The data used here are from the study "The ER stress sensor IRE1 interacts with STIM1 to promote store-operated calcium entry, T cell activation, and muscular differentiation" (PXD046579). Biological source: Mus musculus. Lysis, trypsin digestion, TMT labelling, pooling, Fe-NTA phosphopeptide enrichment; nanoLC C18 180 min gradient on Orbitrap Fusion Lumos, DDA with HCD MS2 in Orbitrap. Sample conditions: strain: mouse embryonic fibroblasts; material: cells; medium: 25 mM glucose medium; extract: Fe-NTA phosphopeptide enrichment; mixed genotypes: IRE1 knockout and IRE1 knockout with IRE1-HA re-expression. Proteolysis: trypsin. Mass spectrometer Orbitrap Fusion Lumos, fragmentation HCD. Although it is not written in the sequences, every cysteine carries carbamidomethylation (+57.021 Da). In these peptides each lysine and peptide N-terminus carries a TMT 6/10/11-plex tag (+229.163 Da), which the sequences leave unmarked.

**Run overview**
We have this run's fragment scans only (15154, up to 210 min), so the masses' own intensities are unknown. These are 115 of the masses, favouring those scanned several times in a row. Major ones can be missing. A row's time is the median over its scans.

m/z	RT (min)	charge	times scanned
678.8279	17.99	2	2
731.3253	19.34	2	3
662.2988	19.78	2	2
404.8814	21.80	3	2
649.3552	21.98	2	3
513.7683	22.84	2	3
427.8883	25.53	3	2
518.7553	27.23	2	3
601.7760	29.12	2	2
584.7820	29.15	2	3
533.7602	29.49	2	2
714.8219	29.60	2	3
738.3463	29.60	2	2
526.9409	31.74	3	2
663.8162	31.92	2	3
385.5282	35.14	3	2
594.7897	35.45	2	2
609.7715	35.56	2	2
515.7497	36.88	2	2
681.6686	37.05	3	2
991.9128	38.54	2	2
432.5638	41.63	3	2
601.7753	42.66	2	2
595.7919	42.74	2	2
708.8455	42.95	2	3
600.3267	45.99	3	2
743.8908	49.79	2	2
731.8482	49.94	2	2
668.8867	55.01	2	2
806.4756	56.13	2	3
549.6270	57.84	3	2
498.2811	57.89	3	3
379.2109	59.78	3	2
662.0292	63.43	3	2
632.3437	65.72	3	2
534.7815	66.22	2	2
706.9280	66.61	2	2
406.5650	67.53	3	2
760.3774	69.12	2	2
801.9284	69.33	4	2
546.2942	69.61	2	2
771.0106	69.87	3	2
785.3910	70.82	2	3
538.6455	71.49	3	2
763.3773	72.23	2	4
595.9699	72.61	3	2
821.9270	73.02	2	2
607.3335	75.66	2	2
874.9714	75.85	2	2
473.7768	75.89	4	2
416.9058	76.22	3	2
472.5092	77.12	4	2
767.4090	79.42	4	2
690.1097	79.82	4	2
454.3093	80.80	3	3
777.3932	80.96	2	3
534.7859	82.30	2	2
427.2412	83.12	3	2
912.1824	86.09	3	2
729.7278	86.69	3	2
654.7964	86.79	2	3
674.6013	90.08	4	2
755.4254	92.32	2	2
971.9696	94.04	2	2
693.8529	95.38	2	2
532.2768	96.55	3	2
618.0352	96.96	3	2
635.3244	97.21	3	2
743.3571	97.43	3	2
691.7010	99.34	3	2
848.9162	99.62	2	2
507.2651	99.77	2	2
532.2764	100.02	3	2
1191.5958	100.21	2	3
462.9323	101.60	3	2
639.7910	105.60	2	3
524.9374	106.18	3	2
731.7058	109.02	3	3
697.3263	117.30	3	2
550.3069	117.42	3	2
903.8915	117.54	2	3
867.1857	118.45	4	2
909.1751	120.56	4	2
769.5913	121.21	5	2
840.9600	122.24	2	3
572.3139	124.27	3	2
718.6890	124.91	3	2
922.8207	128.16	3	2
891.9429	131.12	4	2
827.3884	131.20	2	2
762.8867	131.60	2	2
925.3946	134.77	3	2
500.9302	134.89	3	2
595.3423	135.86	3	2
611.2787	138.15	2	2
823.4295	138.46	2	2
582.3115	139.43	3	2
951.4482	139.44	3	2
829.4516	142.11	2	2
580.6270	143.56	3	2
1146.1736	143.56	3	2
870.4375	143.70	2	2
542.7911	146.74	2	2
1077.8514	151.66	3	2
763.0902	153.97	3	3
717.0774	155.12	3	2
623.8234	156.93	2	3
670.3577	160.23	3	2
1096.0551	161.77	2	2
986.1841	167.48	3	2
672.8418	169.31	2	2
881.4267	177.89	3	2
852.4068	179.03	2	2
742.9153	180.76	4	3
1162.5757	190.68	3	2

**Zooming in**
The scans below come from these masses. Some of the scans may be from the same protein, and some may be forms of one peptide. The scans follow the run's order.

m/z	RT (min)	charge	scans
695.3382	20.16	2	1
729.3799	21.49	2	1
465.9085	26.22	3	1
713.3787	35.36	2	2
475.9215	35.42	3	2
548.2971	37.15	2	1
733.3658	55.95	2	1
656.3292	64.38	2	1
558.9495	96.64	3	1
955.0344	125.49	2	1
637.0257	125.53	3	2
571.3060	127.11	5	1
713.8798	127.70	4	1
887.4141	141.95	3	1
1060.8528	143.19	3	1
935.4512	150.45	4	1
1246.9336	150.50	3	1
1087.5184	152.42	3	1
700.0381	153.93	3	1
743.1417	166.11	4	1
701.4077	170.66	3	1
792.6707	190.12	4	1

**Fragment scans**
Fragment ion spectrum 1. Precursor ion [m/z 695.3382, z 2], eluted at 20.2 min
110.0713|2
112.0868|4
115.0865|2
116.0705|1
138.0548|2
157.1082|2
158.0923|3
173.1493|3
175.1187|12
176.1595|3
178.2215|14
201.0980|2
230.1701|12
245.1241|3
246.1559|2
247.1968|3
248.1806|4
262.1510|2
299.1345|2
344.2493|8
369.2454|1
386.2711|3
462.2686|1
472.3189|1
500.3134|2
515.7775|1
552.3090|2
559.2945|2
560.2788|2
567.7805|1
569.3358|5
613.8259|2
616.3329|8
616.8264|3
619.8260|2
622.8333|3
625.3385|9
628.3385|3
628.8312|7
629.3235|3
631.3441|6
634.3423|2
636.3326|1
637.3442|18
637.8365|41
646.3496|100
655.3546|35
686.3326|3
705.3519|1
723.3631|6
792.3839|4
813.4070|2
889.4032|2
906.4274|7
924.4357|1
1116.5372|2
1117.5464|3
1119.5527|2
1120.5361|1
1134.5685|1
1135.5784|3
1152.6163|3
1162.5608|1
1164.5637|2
Match: RNS(ph)SSSLSSR
Match probability: 95%
Other contenders: -
Fragment ions:
ion	m/z
y(1)	175.1187
y(2)	262.1510
y(4)	462.2686
y(6)	636.3326
y(7)	723.3631
b(1)	386.2711
b(2)	500.3134
y(1)-H2O	157.1082
y(1)-NH3	158.0923
y(2)-NH3	245.1241
y(7)-H2O	705.3519
y(8)-H3PO4	792.3839
y(9)-H3PO4	906.4274
b(3)-H3PO4	569.3358
b(8)-H3PO4^2	515.7775
b(9)-H3PO4^2	559.2945
a(2)	472.3189
p-H3PO4^2	646.3496
p-H2O^2	686.3326
imm. R-NH3	112.0868
whole tag	230.1701

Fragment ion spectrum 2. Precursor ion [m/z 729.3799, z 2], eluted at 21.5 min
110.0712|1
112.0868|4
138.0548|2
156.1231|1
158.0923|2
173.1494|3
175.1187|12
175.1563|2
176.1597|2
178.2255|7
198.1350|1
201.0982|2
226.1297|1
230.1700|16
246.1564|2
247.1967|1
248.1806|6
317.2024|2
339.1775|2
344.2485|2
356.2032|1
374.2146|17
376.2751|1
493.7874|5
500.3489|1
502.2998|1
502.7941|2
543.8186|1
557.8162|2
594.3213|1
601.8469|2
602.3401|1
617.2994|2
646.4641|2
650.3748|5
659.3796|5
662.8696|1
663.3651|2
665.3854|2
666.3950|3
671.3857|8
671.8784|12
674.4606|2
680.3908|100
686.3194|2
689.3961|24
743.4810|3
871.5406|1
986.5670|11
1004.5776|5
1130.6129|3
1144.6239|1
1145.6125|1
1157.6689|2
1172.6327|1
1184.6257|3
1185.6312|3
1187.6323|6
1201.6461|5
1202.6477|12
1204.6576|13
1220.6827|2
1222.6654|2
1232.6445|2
Match: SKS(ph)QDQAR
Match probability: 99%
Other contenders: -
Fragment ions:
ion	m/z
y(1)	175.1187
y(2)	246.1564
y(3)	374.2146
y(5)	617.2994
b(1)	317.2024
b(2)	674.4606
y(1)-NH3	158.0923
y(3)-H2O	356.2032
y(6)-H3PO4	686.3194
b(3)-H3PO4	743.4810
b(4)-H3PO4	871.5406
b(5)-H3PO4	986.5670
b(5)-H3PO4^2	493.7874
b(6)-H3PO4^2	557.8162
a(2)	646.4641
p-H3PO4^2	680.3908
imm. R-NH3	112.0868
whole tag	230.1700

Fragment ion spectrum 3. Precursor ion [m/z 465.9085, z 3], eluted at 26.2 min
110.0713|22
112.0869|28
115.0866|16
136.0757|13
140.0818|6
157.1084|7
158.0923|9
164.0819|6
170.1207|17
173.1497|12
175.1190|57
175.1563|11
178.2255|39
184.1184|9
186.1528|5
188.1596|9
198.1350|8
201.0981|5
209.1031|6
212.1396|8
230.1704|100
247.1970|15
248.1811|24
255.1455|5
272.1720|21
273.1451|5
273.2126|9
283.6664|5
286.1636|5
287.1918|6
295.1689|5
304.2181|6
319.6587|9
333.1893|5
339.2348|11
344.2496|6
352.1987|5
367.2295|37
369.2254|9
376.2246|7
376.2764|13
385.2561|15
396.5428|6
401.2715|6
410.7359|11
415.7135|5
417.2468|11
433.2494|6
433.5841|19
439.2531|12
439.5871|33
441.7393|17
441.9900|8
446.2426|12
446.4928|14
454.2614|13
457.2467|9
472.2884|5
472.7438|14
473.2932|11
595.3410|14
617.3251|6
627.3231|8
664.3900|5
Match: HSYARS(ph)PIR
Match probability: 95%
Other contenders: -
Fragment ions:
ion	m/z
y(1)	175.1190
y(3)	385.2561
b(1)	367.2295
b(1)^2	184.1184
b(2)	454.2614
b(3)	617.3251
y(1)-H2O	157.1084
y(1)-NH3	158.0923
b(6)-H3PO4^2	457.2467
a(1)	339.2348
p-H3PO4^3	433.2494
imm. H	110.0713
imm. R-NH3	112.0869
imm. Y	136.0757
whole tag	230.1704

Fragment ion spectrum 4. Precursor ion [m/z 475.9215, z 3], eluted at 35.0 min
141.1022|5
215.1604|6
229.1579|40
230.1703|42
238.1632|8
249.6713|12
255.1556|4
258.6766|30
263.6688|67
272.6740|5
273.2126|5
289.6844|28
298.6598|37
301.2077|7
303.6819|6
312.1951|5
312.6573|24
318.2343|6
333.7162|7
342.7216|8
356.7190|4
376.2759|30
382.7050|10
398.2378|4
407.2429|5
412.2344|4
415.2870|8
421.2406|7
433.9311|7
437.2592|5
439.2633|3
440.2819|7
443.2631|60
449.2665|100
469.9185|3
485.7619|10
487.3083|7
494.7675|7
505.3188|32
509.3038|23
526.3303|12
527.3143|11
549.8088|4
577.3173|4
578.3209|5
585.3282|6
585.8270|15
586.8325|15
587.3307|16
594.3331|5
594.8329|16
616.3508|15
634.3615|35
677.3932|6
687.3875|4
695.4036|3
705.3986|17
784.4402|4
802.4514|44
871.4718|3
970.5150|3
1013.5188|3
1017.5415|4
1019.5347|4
Match: ARS(ph)PAEEK
Match probability: 99%
Other contenders: -
Fragment ions:
ion	m/z
y(1)	376.2759
y(2)	505.3188
y(3)	634.3615
y(4)	705.3986
y(5)	802.4514
b(1)	301.2077
b(2)^2	229.1579
b(3)^2	312.6573
y(2)-H2O	487.3083
y(3)-H2O	616.3508
y(4)-H2O	687.3875
y(5)-H2O	784.4402
y(6)-H3PO4	871.4718
b(2)-NH3	440.2819
b(3)-H3PO4	526.3303
b(3)-H3PO4^2	263.6688
b(4)-H3PO4^2	312.1951
b(6)-H3PO4^2	412.2344
a(1)	273.2126
p-H3PO4^3	443.2631
p-H2O^3	469.9185
whole tag	230.1703

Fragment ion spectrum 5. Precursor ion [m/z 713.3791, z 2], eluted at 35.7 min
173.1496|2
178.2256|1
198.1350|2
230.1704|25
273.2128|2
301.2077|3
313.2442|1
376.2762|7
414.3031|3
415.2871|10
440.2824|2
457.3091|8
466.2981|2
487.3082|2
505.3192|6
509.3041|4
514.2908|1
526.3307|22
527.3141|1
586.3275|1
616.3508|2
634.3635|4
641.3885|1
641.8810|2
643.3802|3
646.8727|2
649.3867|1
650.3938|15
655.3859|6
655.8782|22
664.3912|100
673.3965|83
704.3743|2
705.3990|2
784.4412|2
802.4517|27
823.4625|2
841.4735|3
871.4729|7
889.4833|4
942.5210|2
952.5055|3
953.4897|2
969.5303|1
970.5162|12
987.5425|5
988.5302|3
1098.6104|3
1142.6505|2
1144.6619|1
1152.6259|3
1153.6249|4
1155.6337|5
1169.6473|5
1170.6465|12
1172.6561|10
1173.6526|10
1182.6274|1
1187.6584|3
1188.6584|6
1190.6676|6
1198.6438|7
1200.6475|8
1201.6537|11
Same neutral mass as scan 4, in a different charge state. The peaks in common include scan 4's b(1), y(1), y(2), y(3), y(4) and y(5).
Match: ARS(ph)PAEEK
Match probability: 99%
Other contenders: -
Fragment ions:
ion	m/z
y(1)	376.2762
y(2)	505.3192
y(3)	634.3635
y(4)	705.3990
y(5)	802.4517
b(1)	301.2077
b(2)	457.3091
y(2)-H2O	487.3082
y(3)-H2O	616.3508
y(5)-H2O	784.4412
y(6)-H3PO4	871.4729
y(7)-H3PO4^2	514.2908
b(2)-NH3	440.2824
b(3)-H3PO4	526.3307
b(6)-H3PO4	823.4625
b(7)-H3PO4	952.5055
a(1)	273.2128
p-H3PO4^2	664.3912
p-H2O^2	704.3743
whole tag	230.1704

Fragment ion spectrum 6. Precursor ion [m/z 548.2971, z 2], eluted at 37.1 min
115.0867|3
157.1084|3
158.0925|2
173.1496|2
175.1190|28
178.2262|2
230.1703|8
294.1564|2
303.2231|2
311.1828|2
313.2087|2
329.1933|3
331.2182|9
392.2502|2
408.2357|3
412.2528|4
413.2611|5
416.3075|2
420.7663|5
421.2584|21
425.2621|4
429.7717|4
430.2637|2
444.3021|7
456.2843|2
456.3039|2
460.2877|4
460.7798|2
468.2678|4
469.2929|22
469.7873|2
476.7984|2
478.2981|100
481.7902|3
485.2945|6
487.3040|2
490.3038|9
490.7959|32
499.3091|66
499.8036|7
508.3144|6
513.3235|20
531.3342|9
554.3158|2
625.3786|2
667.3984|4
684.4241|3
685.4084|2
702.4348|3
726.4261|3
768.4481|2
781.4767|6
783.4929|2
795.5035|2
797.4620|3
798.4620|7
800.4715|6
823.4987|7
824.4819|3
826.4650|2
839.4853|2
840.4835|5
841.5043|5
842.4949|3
Match: TLS(ph)PGRR
Match probability: 98%
Other contenders: -
Fragment ions:
ion	m/z
y(1)	175.1190
y(4)	485.2945
b(1)	331.2182
b(2)	444.3021
y(1)-H2O	157.1084
y(1)-NH3	158.0925
y(2)-H2O	313.2087
y(4)-NH3	468.2678
y(5)-H3PO4	554.3158
b(3)-H3PO4	513.3235
b(5)-H3PO4	667.3984
b(6)-H3PO4	823.4987
b(6)-H3PO4^2	412.2528
a(1)	303.2231
a(2)	416.3075
p-H3PO4^2	499.3091
int(PGR)	311.1828
whole tag	230.1703

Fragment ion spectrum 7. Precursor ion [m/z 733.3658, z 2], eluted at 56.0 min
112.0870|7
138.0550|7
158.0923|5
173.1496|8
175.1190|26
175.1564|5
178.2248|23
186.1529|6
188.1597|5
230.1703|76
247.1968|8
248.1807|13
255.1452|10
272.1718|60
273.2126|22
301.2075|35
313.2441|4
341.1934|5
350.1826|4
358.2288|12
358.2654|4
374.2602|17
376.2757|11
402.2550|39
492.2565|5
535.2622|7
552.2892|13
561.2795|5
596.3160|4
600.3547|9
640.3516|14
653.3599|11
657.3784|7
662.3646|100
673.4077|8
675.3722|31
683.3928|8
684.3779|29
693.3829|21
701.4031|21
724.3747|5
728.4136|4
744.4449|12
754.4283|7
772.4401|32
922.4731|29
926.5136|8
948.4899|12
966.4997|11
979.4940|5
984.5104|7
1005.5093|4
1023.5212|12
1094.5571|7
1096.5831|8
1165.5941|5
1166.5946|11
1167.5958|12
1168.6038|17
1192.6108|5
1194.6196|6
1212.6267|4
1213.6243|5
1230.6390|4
Match: ATPTTAPGTS(ph)PR
Match probability: 99%
Other contenders: -
Fragment ions:
ion	m/z
y(1)	175.1190
y(2)	272.1718
b(1)	301.2075
b(2)	402.2550
b(4)	600.3547
b(5)	701.4031
b(6)	772.4401
b(8)	926.5136
y(1)-NH3	158.0923
y(2)-NH3	255.1452
y(3)-H3PO4	341.1934
y(6)-H3PO4	596.3160
y(10)-H3PO4	966.4997
b(5)-H2O	683.3928
b(6)-H2O	754.4283
b(10)-H3PO4	1096.5831
a(1)	273.2126
a(2)	374.2602
a(5)	673.4077
a(6)	744.4449
p-H3PO4^2	684.3779
imm. R-NH3	112.0870
whole tag	230.1703

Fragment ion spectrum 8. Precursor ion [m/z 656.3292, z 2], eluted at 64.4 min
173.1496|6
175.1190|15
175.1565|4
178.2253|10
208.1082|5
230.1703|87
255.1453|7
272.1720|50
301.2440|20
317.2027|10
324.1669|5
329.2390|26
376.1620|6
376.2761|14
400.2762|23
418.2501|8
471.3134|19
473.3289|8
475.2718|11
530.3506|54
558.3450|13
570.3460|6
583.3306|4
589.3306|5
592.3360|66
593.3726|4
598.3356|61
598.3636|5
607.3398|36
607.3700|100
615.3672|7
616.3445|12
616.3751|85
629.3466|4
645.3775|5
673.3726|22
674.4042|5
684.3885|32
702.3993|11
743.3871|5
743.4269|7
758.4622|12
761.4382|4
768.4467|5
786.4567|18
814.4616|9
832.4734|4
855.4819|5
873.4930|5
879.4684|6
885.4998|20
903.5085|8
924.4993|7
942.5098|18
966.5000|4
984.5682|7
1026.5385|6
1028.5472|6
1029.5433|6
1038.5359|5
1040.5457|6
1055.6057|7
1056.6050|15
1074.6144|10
Match: STGPTLSS(ph)PR
Match probability: 98%
Other contenders: -
Fragment ions:
ion	m/z
y(1)	175.1190
y(2)	272.1720
b(1)	317.2027
b(2)	418.2501
b(3)	475.2718
b(5)	673.3726
b(6)	786.4567
b(7)	873.4930
y(2)-NH3	255.1453
b(6)-H2O	768.4467
b(7)-H2O	855.4819
b(8)-H3PO4	942.5098
a(5)	645.3775
a(6)	758.4622
p-H3PO4^2	607.3398
whole tag	230.1703

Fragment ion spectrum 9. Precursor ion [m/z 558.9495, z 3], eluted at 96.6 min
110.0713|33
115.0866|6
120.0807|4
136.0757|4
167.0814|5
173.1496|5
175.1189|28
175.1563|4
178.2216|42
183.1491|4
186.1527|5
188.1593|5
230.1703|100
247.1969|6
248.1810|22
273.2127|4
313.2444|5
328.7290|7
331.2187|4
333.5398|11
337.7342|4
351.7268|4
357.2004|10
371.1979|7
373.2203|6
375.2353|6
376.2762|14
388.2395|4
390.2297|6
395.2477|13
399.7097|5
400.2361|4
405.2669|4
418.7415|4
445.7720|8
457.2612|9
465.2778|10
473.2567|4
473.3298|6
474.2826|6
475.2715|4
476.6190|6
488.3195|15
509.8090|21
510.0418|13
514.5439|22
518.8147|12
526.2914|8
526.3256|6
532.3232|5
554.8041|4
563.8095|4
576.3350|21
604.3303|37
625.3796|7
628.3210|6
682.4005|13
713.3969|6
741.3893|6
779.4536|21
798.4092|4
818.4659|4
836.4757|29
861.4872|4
Match: TGS(ph)FHGPGHLSLR
Match probability: 99%
Other contenders: -
Fragment ions:
ion	m/z
y(1)	175.1189
y(3)	375.2353
y(4)	488.3195
y(5)	625.3796
y(6)	682.4005
y(7)	779.4536
y(7)^2	390.2297
y(8)	836.4757
y(8)^2	418.7415
b(1)	331.2187
b(2)	388.2395
y(8)-H2O	818.4659
b(3)-H3PO4	457.2612
b(4)-H3PO4	604.3303
b(5)-H3PO4	741.3893
b(5)-H3PO4^2	371.1979
b(6)-H3PO4	798.4092
b(6)-H3PO4^2	399.7097
p-H3PO4^3	526.2914
imm. H	110.0713
imm. F	120.0807
whole tag	230.1703

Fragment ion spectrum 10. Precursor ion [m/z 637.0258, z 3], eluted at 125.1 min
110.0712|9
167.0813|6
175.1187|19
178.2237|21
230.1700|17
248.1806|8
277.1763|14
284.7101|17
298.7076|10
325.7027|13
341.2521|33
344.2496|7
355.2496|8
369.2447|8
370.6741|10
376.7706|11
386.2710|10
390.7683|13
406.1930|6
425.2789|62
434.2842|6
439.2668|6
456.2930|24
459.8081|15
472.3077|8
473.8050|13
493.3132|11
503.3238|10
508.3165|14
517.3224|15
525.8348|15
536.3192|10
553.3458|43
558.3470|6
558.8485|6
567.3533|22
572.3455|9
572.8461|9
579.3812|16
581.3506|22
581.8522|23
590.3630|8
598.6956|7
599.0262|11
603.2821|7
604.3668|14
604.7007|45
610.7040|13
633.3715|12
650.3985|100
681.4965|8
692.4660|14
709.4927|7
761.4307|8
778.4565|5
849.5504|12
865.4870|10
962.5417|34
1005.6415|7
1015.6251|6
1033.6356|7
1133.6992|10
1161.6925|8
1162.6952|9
Match: RPLIAS(ph)PSQPPPALR
Match probability: 99%
Other contenders: -
Fragment ions:
ion	m/z
y(1)	175.1187
y(4)	456.2930
y(5)	553.3458
y(5)^2	277.1763
y(6)	650.3985
y(6)^2	325.7027
y(7)	778.4565
y(8)	865.4870
y(9)	962.5417
b(1)	386.2710
b(3)^2	298.7076
b(4)	709.4927
b(4)^2	355.2496
b(5)^2	390.7683
y(4)-NH3	439.2668
y(5)-NH3	536.3192
y(6)-NH3	633.3715
y(7)-NH3	761.4307
b(3)-NH3	579.3812
b(4)-NH3	692.4660
b(6)-H3PO4	849.5504
b(6)-H3PO4^2	425.2789
b(7)-H3PO4^2	473.8050
b(8)-H3PO4	1033.6356
b(8)-H3PO4^2	517.3224
b(9)-H3PO4	1161.6925
b(9)-H3PO4^2	581.3506
a(4)	681.4965
p-H3PO4^3	604.3668
whole tag	230.1700
b(9)-H3PO4^2 iso1	581.8522
b(9)-H3PO4 iso1	1162.6952

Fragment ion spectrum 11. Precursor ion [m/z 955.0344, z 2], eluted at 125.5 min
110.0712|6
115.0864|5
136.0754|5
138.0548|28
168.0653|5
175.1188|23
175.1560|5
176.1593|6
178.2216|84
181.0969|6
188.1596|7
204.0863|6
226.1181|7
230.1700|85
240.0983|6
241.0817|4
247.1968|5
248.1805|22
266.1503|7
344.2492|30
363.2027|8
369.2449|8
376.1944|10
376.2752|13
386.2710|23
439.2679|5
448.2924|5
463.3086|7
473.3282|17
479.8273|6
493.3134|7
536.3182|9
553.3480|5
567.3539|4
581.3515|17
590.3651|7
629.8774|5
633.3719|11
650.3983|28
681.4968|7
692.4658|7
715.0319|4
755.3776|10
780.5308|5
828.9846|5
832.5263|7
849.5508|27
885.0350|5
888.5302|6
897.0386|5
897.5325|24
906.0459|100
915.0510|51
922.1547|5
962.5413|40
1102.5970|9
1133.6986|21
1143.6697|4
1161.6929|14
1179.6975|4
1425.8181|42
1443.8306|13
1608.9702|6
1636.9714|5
Same neutral mass as scan 10, in a different charge state and at about the same time. The peaks in common include scan 10's b(1), y(1), y(5), y(6) and y(9).
Match: RPLIAS(ph)PSQPPPALR
Match probability: 99%
Other contenders: -
Fragment ions:
ion	m/z
y(1)	175.1188
y(5)	553.3480
y(6)	650.3983
y(9)	962.5413
b(1)	386.2710
b(5)	780.5308
y(4)-NH3	439.2679
y(5)-NH3	536.3182
y(6)-NH3	633.3719
y(11)-H3PO4	1102.5970
y(14)-H3PO4	1425.8181
b(4)-NH3	692.4658
b(6)-H3PO4	849.5508
b(9)-H3PO4	1161.6929
b(9)-H3PO4^2	581.3515
b(10)-H3PO4^2	629.8774
b(14)-H3PO4	1636.9714
p-H3PO4^2	906.0459
int(PPA)	266.1503
int(PPPA)	363.2027
whole tag	230.1700

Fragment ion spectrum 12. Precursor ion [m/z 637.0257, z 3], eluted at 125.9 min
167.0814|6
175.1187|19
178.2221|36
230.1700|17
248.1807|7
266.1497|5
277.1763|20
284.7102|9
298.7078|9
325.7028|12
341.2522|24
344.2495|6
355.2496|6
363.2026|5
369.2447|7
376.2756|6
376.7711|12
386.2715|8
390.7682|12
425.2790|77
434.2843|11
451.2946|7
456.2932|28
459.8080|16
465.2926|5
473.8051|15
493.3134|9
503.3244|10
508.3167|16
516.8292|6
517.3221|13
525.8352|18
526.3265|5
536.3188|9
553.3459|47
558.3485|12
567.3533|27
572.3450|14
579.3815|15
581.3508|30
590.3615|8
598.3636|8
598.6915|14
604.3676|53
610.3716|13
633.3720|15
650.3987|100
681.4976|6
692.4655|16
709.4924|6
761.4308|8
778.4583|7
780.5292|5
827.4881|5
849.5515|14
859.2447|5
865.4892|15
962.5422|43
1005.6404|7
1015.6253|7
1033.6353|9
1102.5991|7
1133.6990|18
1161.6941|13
The same precursor as scan 10. Shared peaks include scan 10's y(4), y(5), y(5)^2, y(6), y(6)^2, y(7), y(8) and y(9).
Match: RPLIAS(ph)PSQPPPALR
Match probability: 99%
Other contenders: -
Fragment ions:
ion	m/z
y(1)	175.1187
y(4)	456.2932
y(5)	553.3459
y(5)^2	277.1763
y(6)	650.3987
y(6)^2	325.7028
y(7)	778.4583
y(8)	865.4892
y(9)	962.5422
b(1)	386.2715
b(3)^2	298.7078
b(4)	709.4924
b(4)^2	355.2496
b(5)	780.5292
b(5)^2	390.7682
y(5)-NH3	536.3188
y(6)-NH3	633.3720
y(7)-NH3	761.4308
y(11)-H3PO4	1102.5991
b(3)-NH3	579.3815
b(4)-NH3	692.4655
b(6)-H3PO4	849.5515
b(6)-H3PO4^2	425.2790
b(7)-H3PO4^2	473.8051
b(8)-H3PO4	1033.6353
b(8)-H3PO4^2	517.3221
b(9)-H3PO4	1161.6941
b(9)-H3PO4^2	581.3508
a(4)	681.4976
p-H3PO4^3	604.3676
int(PPA)	266.1497
int(PPPA)	363.2026
whole tag	230.1700

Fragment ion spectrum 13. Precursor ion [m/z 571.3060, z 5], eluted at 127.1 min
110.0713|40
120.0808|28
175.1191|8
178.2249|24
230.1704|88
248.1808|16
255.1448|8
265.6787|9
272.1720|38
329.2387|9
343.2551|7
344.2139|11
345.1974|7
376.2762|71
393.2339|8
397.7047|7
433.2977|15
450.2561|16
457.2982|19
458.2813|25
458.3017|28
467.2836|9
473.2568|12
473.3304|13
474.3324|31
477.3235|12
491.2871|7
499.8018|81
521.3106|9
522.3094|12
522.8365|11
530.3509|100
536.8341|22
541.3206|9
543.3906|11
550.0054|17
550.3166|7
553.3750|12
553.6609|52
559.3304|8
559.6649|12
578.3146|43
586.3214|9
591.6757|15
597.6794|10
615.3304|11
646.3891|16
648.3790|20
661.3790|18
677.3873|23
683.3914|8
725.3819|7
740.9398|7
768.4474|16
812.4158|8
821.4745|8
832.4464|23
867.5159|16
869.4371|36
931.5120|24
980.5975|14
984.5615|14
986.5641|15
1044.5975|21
Match: YGQFSGLNPGGRPIT(ph)PPRNSAK
Match probability: 95%
Other contenders: YGQFSGLNPGGRPITPPRNS(ph)AK, 5%
The fragments leave the site open.
Fragment ions (first sequence):
ion	m/z
y(1)	376.2762
y(7)^2	499.8018
y(14)^3	586.3214
b(1)	393.2339
b(2)	450.2561
b(3)	578.3146
b(4)	725.3819
b(5)	812.4158
b(6)	869.4371
y(7)-NH3^2	491.2871
y(8)-H3PO4^2	541.3206
y(10)-H3PO4^2	646.3891
a(3)	550.3166
imm. F	120.0808
whole tag	230.1704

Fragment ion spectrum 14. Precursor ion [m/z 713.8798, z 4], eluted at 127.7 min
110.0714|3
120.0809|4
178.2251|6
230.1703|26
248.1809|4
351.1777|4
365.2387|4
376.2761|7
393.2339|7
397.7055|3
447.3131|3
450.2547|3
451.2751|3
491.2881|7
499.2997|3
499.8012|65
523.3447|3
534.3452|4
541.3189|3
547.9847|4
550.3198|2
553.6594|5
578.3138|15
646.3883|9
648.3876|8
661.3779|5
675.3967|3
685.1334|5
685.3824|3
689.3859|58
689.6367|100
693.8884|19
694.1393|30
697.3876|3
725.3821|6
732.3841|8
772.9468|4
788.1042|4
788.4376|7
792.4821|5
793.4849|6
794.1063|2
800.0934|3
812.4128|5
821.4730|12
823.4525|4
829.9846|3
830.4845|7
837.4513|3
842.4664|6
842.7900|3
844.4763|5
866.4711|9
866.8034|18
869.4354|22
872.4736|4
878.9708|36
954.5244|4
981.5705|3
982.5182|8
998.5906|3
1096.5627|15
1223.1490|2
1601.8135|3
The same neutral mass as scan 13, at another charge. The peaks in common include that scan's b(1), b(2), b(3), b(4), b(5), b(6), y(1) and y(7)^2.
Match: YGQFSGLNPGGRPIT(ph)PPRNSAK
Match probability: 99%
Other contenders: -
Fragment ions:
ion	m/z
y(1)	376.2761
y(2)	447.3131
y(3)	534.3452
y(4)	648.3876
y(6)^2	451.2751
y(7)	998.5906
y(7)^2	499.8012
y(14)^2	878.9708
b(1)	393.2339
b(2)	450.2547
b(3)	578.3138
b(4)	725.3821
b(5)	812.4128
b(6)	869.4354
b(7)	982.5182
b(8)	1096.5627
b(12)^2	732.3841
b(14)^2	837.4513
y(7)-NH3	981.5705
y(7)-NH3^2	491.2881
y(8)-H3PO4^2	541.3189
y(10)-H3PO4^2	646.3883
y(14)-H3PO4^2	829.9846
a(1)	365.2387
a(3)	550.3198
a(4)	697.3876
a(7)	954.5244
p-H3PO4^4	689.3859
imm. F	120.0809
whole tag	230.1703
p-H3PO4^4 iso1	689.6367

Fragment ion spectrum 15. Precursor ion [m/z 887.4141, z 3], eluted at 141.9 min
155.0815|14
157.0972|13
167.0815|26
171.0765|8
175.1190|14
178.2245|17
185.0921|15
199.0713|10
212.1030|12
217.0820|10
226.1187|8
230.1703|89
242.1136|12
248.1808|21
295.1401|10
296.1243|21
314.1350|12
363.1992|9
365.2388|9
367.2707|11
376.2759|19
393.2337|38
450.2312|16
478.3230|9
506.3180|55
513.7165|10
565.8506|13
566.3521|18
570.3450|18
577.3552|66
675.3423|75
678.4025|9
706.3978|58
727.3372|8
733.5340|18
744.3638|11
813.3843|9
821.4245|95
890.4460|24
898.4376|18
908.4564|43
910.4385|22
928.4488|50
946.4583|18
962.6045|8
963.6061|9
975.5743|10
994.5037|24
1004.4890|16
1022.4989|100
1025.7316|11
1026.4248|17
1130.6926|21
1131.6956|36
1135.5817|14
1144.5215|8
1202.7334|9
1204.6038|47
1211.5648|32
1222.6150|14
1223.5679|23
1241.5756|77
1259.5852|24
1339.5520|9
Match: YLAEDSNISVPSEPSS(ph)PQSSTR
Match probability: 95%
Other contenders: -
Fragment ions:
ion	m/z
y(1)	175.1190
y(3)	363.1992
y(4)	450.2312
y(6)	675.3423
y(9)	1026.4248
y(9)^2	513.7165
y(12)	1339.5520
b(1)	393.2337
b(2)	506.3180
b(3)	577.3552
b(4)	706.3978
b(5)	821.4245
b(6)	908.4564
b(7)	1022.4989
b(8)	1135.5817
b(9)	1222.6150
y(7)-H3PO4	744.3638
y(9)-H3PO4	928.4488
y(11)-H3PO4	1144.5215
y(12)-H3PO4	1241.5756
b(6)-H2O	890.4460
b(7)-H2O	1004.4890
b(9)-H2O	1204.6038
a(1)	365.2388
a(2)	478.3230
a(4)	678.4025
a(7)	994.5037
int(PS-CO)	157.0972
int(PS-H2O)	167.0815
int(PS)	185.0921
int(SE-H2O)	199.0713
int(SE)	217.0820
int(PQ)	226.1187
int(PSE-H2O)	296.1243
int(PSE)	314.1350
whole tag	230.1703

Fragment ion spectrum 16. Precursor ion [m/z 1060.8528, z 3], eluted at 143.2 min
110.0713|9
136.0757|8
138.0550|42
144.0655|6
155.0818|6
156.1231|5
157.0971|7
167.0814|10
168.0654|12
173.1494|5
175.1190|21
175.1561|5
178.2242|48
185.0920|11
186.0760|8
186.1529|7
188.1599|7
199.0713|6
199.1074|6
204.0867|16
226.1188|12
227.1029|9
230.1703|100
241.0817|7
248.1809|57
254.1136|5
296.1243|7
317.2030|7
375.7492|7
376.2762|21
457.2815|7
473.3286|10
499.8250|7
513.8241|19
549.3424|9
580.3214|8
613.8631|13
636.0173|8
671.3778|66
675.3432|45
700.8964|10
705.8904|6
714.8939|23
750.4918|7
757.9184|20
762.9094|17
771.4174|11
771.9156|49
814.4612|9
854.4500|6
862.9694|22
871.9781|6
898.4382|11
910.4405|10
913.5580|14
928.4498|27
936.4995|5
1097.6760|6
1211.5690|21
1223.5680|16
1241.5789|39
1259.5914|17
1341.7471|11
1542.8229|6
Relative to scan 15, this peptide measures about 520.32 Da heavier. Shared peaks include scan 15's y(1) and y(6). Shifted by that mass: scan 15's b(1) to 913.5580 (b(3) here), b(3) to 1097.6760 (b(5) here), b(5) to 1341.7471 (b(7) here), b(7) to 1542.8229 (b(9) here).
Match: YKYLAEDSNISVPSEPSS(ph)PQSSTR
Match probability: 70%
Other contenders: YKYLAEDSNISVPSEPS(ph)SPQSSTR, 15%; YKYLAEDSNIS(ph)VPSEPSSPQSSTR, 10%
The fragments leave the site open.
Fragment ions (first sequence):
ion	m/z
y(1)	175.1190
y(6)	675.3432
b(2)	750.4918
b(2)^2	375.7492
b(3)	913.5580
b(3)^2	457.2815
b(4)^2	513.8241
b(5)	1097.6760
b(5)^2	549.3424
b(6)^2	613.8631
b(7)	1341.7471
b(7)^2	671.3778
b(8)^2	714.8939
b(9)	1542.8229
b(9)^2	771.9156
b(11)^2	871.9781
y(9)-H3PO4	928.4498
y(12)-H3PO4	1241.5789
b(8)-H2O^2	705.8904
b(9)-H2O^2	762.9094
b(11)-H2O^2	862.9694
int(PS-CO)	157.0971
int(PS-H2O)	167.0814
int(PS)	185.0920
int(EP-CO)	199.1074
int(PQ)	226.1188
int(EP)	227.1029
imm. Y	136.0757
whole tag	230.1703

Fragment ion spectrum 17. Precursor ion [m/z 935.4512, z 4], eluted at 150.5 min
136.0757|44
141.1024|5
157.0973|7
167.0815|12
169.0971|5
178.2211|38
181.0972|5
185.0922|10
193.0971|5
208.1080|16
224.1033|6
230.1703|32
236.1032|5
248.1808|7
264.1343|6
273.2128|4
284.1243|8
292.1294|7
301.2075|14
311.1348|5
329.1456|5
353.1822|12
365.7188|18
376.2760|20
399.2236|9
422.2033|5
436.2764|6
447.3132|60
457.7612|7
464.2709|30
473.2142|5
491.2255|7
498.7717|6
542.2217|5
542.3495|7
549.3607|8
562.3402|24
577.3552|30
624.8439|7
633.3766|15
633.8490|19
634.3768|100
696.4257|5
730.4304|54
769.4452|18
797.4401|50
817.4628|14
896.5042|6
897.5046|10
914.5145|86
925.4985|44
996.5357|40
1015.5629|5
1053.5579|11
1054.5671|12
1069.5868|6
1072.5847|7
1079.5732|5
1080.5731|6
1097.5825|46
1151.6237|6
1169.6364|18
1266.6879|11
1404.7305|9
Match: AYLGYQATPSGSSGSLSTSSSSS(ph)PPGTPSPADAK
Match probability: 20%
Other contenders: AYLGYQATPS(ph)GSSGSLSTSSSSSPPGTPSPADAK, 15%; AYLGYQATPSGS(ph)SGSLSTSSSSSPPGTPSPADAK, 10%; AYLGYQATPSGSSGS(ph)LSTSSSSSPPGTPSPADAK, 10%
The fragments leave the site open.
Fragment ions (first sequence):
ion	m/z
y(1)	376.2760
y(2)	447.3132
y(3)	562.3402
y(4)	633.3766
y(5)	730.4304
y(5)^2	365.7188
y(6)	817.4628
y(7)	914.5145
y(7)^2	457.7612
y(8)	1015.5629
y(9)	1072.5847
y(10)	1169.6364
y(11)	1266.6879
y(11)^2	633.8490
b(1)	301.2075
b(2)	464.2709
b(3)	577.3552
b(4)	634.3768
b(5)	797.4401
b(6)	925.4985
b(7)	996.5357
b(8)	1097.5825
y(7)-H2O	896.5042
y(9)-H2O	1054.5671
y(10)-H2O	1151.6237
y(11)-H2O^2	624.8439
b(8)-H2O	1079.5732
a(1)	273.2128
a(2)	436.2764
a(3)	549.3607
a(5)	769.4452
a(6)	897.5046
a(8)	1069.5868
int(PA-CO)	141.1024
int(PS-CO)	157.0973
int(PS-H2O)	167.0815
int(PA)	169.0971
int(PS)	185.0922
int(YQ-CO)	264.1343
int(PAD)	284.1243
int(YQ)	292.1294
int(PSGS)	329.1456
int(PPGT)	353.1822
imm. Y	136.0757
whole tag	230.1703
b(8)-H2O iso1	1080.5731

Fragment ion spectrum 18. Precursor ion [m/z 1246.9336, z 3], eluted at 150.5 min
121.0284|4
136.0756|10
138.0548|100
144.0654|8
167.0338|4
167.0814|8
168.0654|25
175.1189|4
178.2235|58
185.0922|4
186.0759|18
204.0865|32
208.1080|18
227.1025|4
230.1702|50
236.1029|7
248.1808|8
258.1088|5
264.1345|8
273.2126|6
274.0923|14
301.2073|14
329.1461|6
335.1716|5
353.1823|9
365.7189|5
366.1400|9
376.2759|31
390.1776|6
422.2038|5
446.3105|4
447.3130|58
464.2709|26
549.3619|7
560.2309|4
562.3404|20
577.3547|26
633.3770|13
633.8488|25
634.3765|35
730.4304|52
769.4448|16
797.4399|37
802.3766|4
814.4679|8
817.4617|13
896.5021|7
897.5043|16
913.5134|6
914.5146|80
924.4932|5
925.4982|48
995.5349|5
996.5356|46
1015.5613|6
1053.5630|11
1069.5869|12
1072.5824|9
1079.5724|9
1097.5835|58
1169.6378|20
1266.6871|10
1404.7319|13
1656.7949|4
Match: AYLGYQATPSGSSGSLSTSSSSS(ph)PPGTPSPADAK
Match probability: 30%
Other contenders: AYLGYQATPSGSSGSLS(ph)TSSSSSPPGTPSPADAK, 10%; AYLGYQATPSGSSGSLSTS(ph)SSSSPPGTPSPADAK, 10%; AYLGYQATPSGSSGSLSTSS(ph)SSSPPGTPSPADAK, 10%
The fragments leave the site open.
Fragment ions (first sequence):
ion	m/z
y(1)	376.2759
y(2)	447.3130
y(3)	562.3404
y(4)	633.3770
y(5)	730.4304
y(5)^2	365.7189
y(6)	817.4617
y(7)	914.5146
y(8)	1015.5613
y(9)	1072.5824
y(10)	1169.6378
y(11)	1266.6871
y(11)^2	633.8488
b(1)	301.2073
b(2)	464.2709
b(3)	577.3547
b(4)	634.3765
b(5)	797.4399
b(6)	925.4982
b(7)	996.5356
b(8)	1097.5835
b(15)	1656.7949
y(7)-H2O	896.5021
b(8)-H2O	1079.5724
a(1)	273.2126
a(3)	549.3619
a(5)	769.4448
a(6)	897.5043
a(8)	1069.5869
int(PS-H2O)	167.0814
int(PS)	185.0922
int(ADA)	258.1088
int(PSGS)	329.1461
int(PPGT)	353.1823
imm. Y	136.0756
whole tag	230.1702

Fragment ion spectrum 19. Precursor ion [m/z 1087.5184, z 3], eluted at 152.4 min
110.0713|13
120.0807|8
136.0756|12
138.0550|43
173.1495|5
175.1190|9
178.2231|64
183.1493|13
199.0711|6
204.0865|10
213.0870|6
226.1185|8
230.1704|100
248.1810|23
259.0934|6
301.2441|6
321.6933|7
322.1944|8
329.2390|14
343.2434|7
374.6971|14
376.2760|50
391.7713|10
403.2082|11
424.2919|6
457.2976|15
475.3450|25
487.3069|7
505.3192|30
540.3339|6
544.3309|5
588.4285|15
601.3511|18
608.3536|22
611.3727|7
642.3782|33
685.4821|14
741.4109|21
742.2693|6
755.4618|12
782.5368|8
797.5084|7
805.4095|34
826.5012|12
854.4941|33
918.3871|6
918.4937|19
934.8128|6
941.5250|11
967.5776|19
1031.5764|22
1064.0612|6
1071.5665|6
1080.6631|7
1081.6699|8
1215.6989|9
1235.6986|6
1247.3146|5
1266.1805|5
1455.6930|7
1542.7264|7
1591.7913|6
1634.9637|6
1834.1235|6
Match: VQSGM(ox)GLILQGYES(ph)GSEEEGEIHEK
Match probability: 40%
Other contenders: VQSGM(ox)GLILQGYESGS(ph)EEEGEIHEK, 30%; VQSGM(ox)GLILQGY(ph)ESGSEEEGEIHEK, 25%
The fragments leave the site open.
Fragment ions (first sequence):
ion	m/z
y(1)	376.2760
y(2)	505.3192
y(3)	642.3782
y(3)^2	321.6933
y(4)	755.4618
y(6)	941.5250
b(1)	329.2390
b(2)	457.2976
b(3)	544.3309
b(4)	601.3511
b(6)	805.4095
b(7)	918.4937
b(8)	1031.5764
y(2)-H2O	487.3069
y(11)-NH3	1455.6930
b(6)-CH4SO	741.4109
b(7)-CH4SO	854.4941
b(8)-CH4SO	967.5776
b(9)-CH4SO	1080.6631
a(1)	301.2441
imm. H	110.0713
imm. Y	136.0756
whole tag	230.1704
b(9)-CH4SO iso1	1081.6699

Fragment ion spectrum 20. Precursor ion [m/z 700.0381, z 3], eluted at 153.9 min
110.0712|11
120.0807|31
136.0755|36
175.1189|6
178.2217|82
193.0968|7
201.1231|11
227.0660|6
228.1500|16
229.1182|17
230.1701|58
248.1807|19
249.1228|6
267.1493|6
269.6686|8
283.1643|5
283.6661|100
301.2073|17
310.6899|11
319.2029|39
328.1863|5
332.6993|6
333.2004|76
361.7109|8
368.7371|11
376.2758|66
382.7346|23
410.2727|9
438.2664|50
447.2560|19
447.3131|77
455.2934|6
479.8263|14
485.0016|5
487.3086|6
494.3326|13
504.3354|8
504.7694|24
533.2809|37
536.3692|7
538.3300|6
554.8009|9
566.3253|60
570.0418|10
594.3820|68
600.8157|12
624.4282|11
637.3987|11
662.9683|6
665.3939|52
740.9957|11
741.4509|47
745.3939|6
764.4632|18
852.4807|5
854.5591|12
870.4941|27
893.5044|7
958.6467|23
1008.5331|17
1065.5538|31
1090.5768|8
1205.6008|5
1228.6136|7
Match: AHQVVEDGYEFFAK
Match probability: 99%
Other contenders: -
Fragment ions:
ion	m/z
y(1)	376.2758
y(2)	447.3131
y(3)	594.3820
y(4)	741.4509
y(5)	870.4941
y(7)	1090.5768
y(8)	1205.6008
b(1)	301.2073
b(2)	438.2664
b(3)	566.3253
b(3)^2	283.6661
b(4)	665.3939
b(4)^2	333.2004
b(5)	764.4632
b(5)^2	382.7346
b(6)	893.5044
b(6)^2	447.2560
b(7)	1008.5331
b(7)^2	504.7694
b(8)	1065.5538
b(8)^2	533.2809
b(9)	1228.6136
y(5)-H2O	852.4807
a(2)	410.2727
a(3)	538.3300
a(4)	637.3987
int(VE-CO)	201.1231
int(VE)	229.1182
int(VVE)	328.1863
imm. H	110.0712
imm. F	120.0807
imm. Y	136.0755
whole tag	230.1701

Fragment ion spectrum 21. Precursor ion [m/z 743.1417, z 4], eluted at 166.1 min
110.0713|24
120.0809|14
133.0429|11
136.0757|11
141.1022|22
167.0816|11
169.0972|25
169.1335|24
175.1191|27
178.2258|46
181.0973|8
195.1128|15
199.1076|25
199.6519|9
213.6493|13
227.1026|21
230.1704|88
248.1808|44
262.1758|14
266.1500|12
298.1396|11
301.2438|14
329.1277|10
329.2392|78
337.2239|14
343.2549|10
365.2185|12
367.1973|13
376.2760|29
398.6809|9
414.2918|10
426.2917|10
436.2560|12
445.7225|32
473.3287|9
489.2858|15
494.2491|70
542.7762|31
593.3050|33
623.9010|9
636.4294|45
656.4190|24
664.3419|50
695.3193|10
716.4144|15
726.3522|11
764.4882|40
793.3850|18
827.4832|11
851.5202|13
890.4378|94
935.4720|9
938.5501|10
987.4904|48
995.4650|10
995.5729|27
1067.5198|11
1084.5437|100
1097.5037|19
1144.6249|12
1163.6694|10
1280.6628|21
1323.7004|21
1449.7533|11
Match: VPPLQSSGPACPTPAPVPPPEAPSSFR
Match probability: 99%
Other contenders: -
Fragment ions:
ion	m/z
y(1)	175.1191
y(5)	593.3050
y(6)	664.3419
y(7)	793.3850
y(8)	890.4378
y(8)^2	445.7225
y(9)	987.4904
y(9)^2	494.2491
y(10)	1084.5437
y(10)^2	542.7762
y(12)	1280.6628
b(1)	329.2392
b(2)	426.2917
b(4)	636.4294
b(5)	764.4882
b(6)	851.5202
b(7)	938.5501
b(8)	995.5729
b(10)	1163.6694
b(11)	1323.7004
y(10)-NH3	1067.5198
a(1)	301.2438
int(PA-CO)	141.1022
int(PA)	169.0972
int(PT-H2O)	181.0973
int(PP)	195.1128
int(PT)	199.1076
int(PE)	227.1026
int(PAP)	266.1500
int(PEA)	298.1396
int(PAC)	329.1277
int(PAPV)	365.2185
int(PTPA)	367.1973
int(PPLQ)	436.2560
imm. F	120.0809
imm. C(cam)	133.0429
whole tag	230.1704

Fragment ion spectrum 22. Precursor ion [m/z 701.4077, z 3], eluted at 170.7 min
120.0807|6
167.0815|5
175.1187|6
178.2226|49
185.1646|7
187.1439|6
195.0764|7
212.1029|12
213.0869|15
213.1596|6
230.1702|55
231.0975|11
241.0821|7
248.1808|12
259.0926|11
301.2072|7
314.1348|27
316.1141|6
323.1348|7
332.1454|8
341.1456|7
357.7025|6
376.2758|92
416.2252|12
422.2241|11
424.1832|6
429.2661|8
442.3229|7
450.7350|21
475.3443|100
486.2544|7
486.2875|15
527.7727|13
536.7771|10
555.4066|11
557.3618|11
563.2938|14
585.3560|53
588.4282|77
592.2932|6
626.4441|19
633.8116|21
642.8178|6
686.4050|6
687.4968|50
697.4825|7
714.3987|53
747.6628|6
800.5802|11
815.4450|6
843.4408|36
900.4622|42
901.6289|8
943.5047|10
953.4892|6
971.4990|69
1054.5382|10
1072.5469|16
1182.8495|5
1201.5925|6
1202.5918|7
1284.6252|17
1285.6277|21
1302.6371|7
Match: AQGVEEGATETLVLVK
Match probability: 99%
Other contenders: -
Fragment ions:
ion	m/z
y(1)	376.2758
y(2)	475.3443
y(3)	588.4282
y(4)	687.4968
y(5)	800.5802
y(6)	901.6289
b(1)	301.2072
b(2)	429.2661
b(3)	486.2875
b(4)	585.3560
b(5)	714.3987
b(6)	843.4408
b(7)	900.4622
b(8)	971.4990
b(9)	1072.5469
b(10)	1201.5925
b(11)	1302.6371
y(8)-H2O^2	557.3618
y(11)-NH3^2	686.4050
b(8)-H2O	953.4892
b(9)-H2O	1054.5382
b(11)-H2O	1284.6252
a(6)	815.4450
a(8)	943.5047
int(LV-CO)	185.1646
int(TE-H2O)	213.0869
int(LV)	213.1596
int(TE)	231.0975
int(EE-H2O)	241.0821
int(EE)	259.0926
int(TET-H2O)	314.1348
int(EEG)	316.1141
int(TET)	332.1454
whole tag	230.1702
b(10) iso1	1202.5918
b(11)-H2O iso1	1285.6277

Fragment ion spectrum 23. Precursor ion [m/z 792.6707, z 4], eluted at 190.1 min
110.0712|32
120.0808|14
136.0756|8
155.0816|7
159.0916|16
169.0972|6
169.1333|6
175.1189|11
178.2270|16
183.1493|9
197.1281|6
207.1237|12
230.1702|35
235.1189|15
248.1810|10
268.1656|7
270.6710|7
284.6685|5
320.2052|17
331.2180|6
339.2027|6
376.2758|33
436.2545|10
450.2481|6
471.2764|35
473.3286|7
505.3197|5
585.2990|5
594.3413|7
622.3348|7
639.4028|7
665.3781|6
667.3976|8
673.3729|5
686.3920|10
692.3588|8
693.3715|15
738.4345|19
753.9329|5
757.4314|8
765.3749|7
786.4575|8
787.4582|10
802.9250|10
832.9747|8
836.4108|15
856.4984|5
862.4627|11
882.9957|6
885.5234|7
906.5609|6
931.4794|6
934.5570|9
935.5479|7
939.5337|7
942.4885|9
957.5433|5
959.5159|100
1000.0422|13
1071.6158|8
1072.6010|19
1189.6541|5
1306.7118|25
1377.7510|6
Match: TAS(ph)PVAPVHPPIQWAPHLPGLMCLLR
Match probability: 98%
Other contenders: -
Fragment ions:
ion	m/z
y(1)	175.1189
y(5)	692.3588
y(7)	862.4627
y(8)	959.5159
y(9)	1072.6010
y(11)	1306.7118
y(12)	1377.7510
y(17)^2	1000.0422
b(1)	331.2180
b(5)	765.3749
b(6)	836.4108
b(9)^2	585.2990
b(13)^2	802.9250
b(15)^2	931.4794
y(8)-NH3	942.4885
b(3)-H3PO4	471.2764
b(5)-H3PO4	667.3976
b(6)-H3PO4	738.4345
b(8)-H3PO4	934.5570
b(9)-H3PO4	1071.6158
b(13)-H3PO4^2	753.9329
int(PG)	155.0816
int(AP)	169.0972
int(PV-CO)	169.1333
int(PV)	197.1281
int(HP-CO)	207.1237
int(HP)	235.1189
int(PVA)	268.1656
int(PIQ)	339.2027
int(PPIQ)	436.2545
int(PPIQW)	622.3348
int(PPIQWA)	693.3715
imm. H	110.0712
imm. W	159.0916
whole tag	230.1702

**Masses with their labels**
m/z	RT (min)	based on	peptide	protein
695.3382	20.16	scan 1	RNS(ph)SSSLSSR	Dlc1
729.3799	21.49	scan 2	SKS(ph)QDQAR	Prp4k
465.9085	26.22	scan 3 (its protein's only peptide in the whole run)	HSYARS(ph)PIR	Tbx20 (rests on one peptide)
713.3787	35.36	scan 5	ARS(ph)PAEEK	Prp4k
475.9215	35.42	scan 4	ARS(ph)PAEEK	Prp4k
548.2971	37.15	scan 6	TLS(ph)PGRR	Prp4k
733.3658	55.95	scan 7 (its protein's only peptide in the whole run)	ATPTTAPGTS(ph)PR	Agap3 (rests on one peptide)
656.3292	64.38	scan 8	STGPTLSS(ph)PR	Uhrf1
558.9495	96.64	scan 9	TGS(ph)FHGPGHLSLR	Dlc1
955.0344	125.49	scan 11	RPLIAS(ph)PSQPPPALR	Uhrf1
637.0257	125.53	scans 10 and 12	RPLIAS(ph)PSQPPPALR	Uhrf1
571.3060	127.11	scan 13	YGQFSGLNPGGRPIT(ph)PPRNSAK (site uncertain)	Ppp1ca
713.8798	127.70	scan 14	YGQFSGLNPGGRPIT(ph)PPRNSAK	Ppp1ca
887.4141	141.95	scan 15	YLAEDSNISVPSEPSS(ph)PQSSTR	Prp4k
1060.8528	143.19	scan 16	YKYLAEDSNISVPSEPSS(ph)PQSSTR (site uncertain)	Prp4k
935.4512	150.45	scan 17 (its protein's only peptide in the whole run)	AYLGYQATPSGSSGSLSTSSSSS(ph)PPGTPSPADAK (only a guess)	Cebpb, if the peptide is right (rests on one peptide)
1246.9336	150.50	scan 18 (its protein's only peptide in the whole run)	AYLGYQATPSGSSGSLSTSSSSS(ph)PPGTPSPADAK (only a guess)	Cebpb, if the peptide is right (rests on one peptide)
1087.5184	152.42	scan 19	VQSGM(ox)GLILQGYES(ph)GSEEEGEIHEK (site uncertain)	Prp4k
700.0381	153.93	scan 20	AHQVVEDGYEFFAK	Ppp1ca (or a close relative)
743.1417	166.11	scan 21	VPPLQSSGPACPTPAPVPPPEAPSSFR	Pelp1
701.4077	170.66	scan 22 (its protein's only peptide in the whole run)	AQGVEEGATETLVLVK	Ptk7 (rests on one peptide)
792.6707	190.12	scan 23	TAS(ph)PVAPVHPPIQWAPHLPGLMCLLR	Pelp1

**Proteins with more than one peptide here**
- Scans 1 and 9: 2 peptides of Rho GTPase-activating protein 7 (Dlc1, Q9R0Z9). These scans cover residues 404-416 and 430-439 of its 1092 residues.
- Scans 2, 4, 5, 6, 15, 16 and 19: 6 peptides of Serine/threonine-protein kinase PRP4 homolog (Prp4k, Q61136). These scans cover residues 130-154, 231-238, 256-263, 385-391 and 552-575 of its 1007 residues.
- Scans 8, 10, 11 and 12: 2 peptides of E3 ubiquitin-protein ligase UHRF1 (Uhrf1, Q8VDF2). These scans cover residues 284-298 and 649-658 of its 782 residues.
- Scans 13, 14 and 20: 2 peptides of Serine/threonine-protein phosphatase PP1-alpha catalytic subunit (Ppp1ca, P62137). These scans cover residues 247-260 and 306-327 of its 330 residues. 1 of the peptides could also come from a close relative.
- Scans 21 and 23: 2 peptides of Proline-, glutamic acid- and leucine-rich protein 1 (Pelp1, Q9DBD5). These scans cover residues 49-74 and 636-662 of its 1123 residues.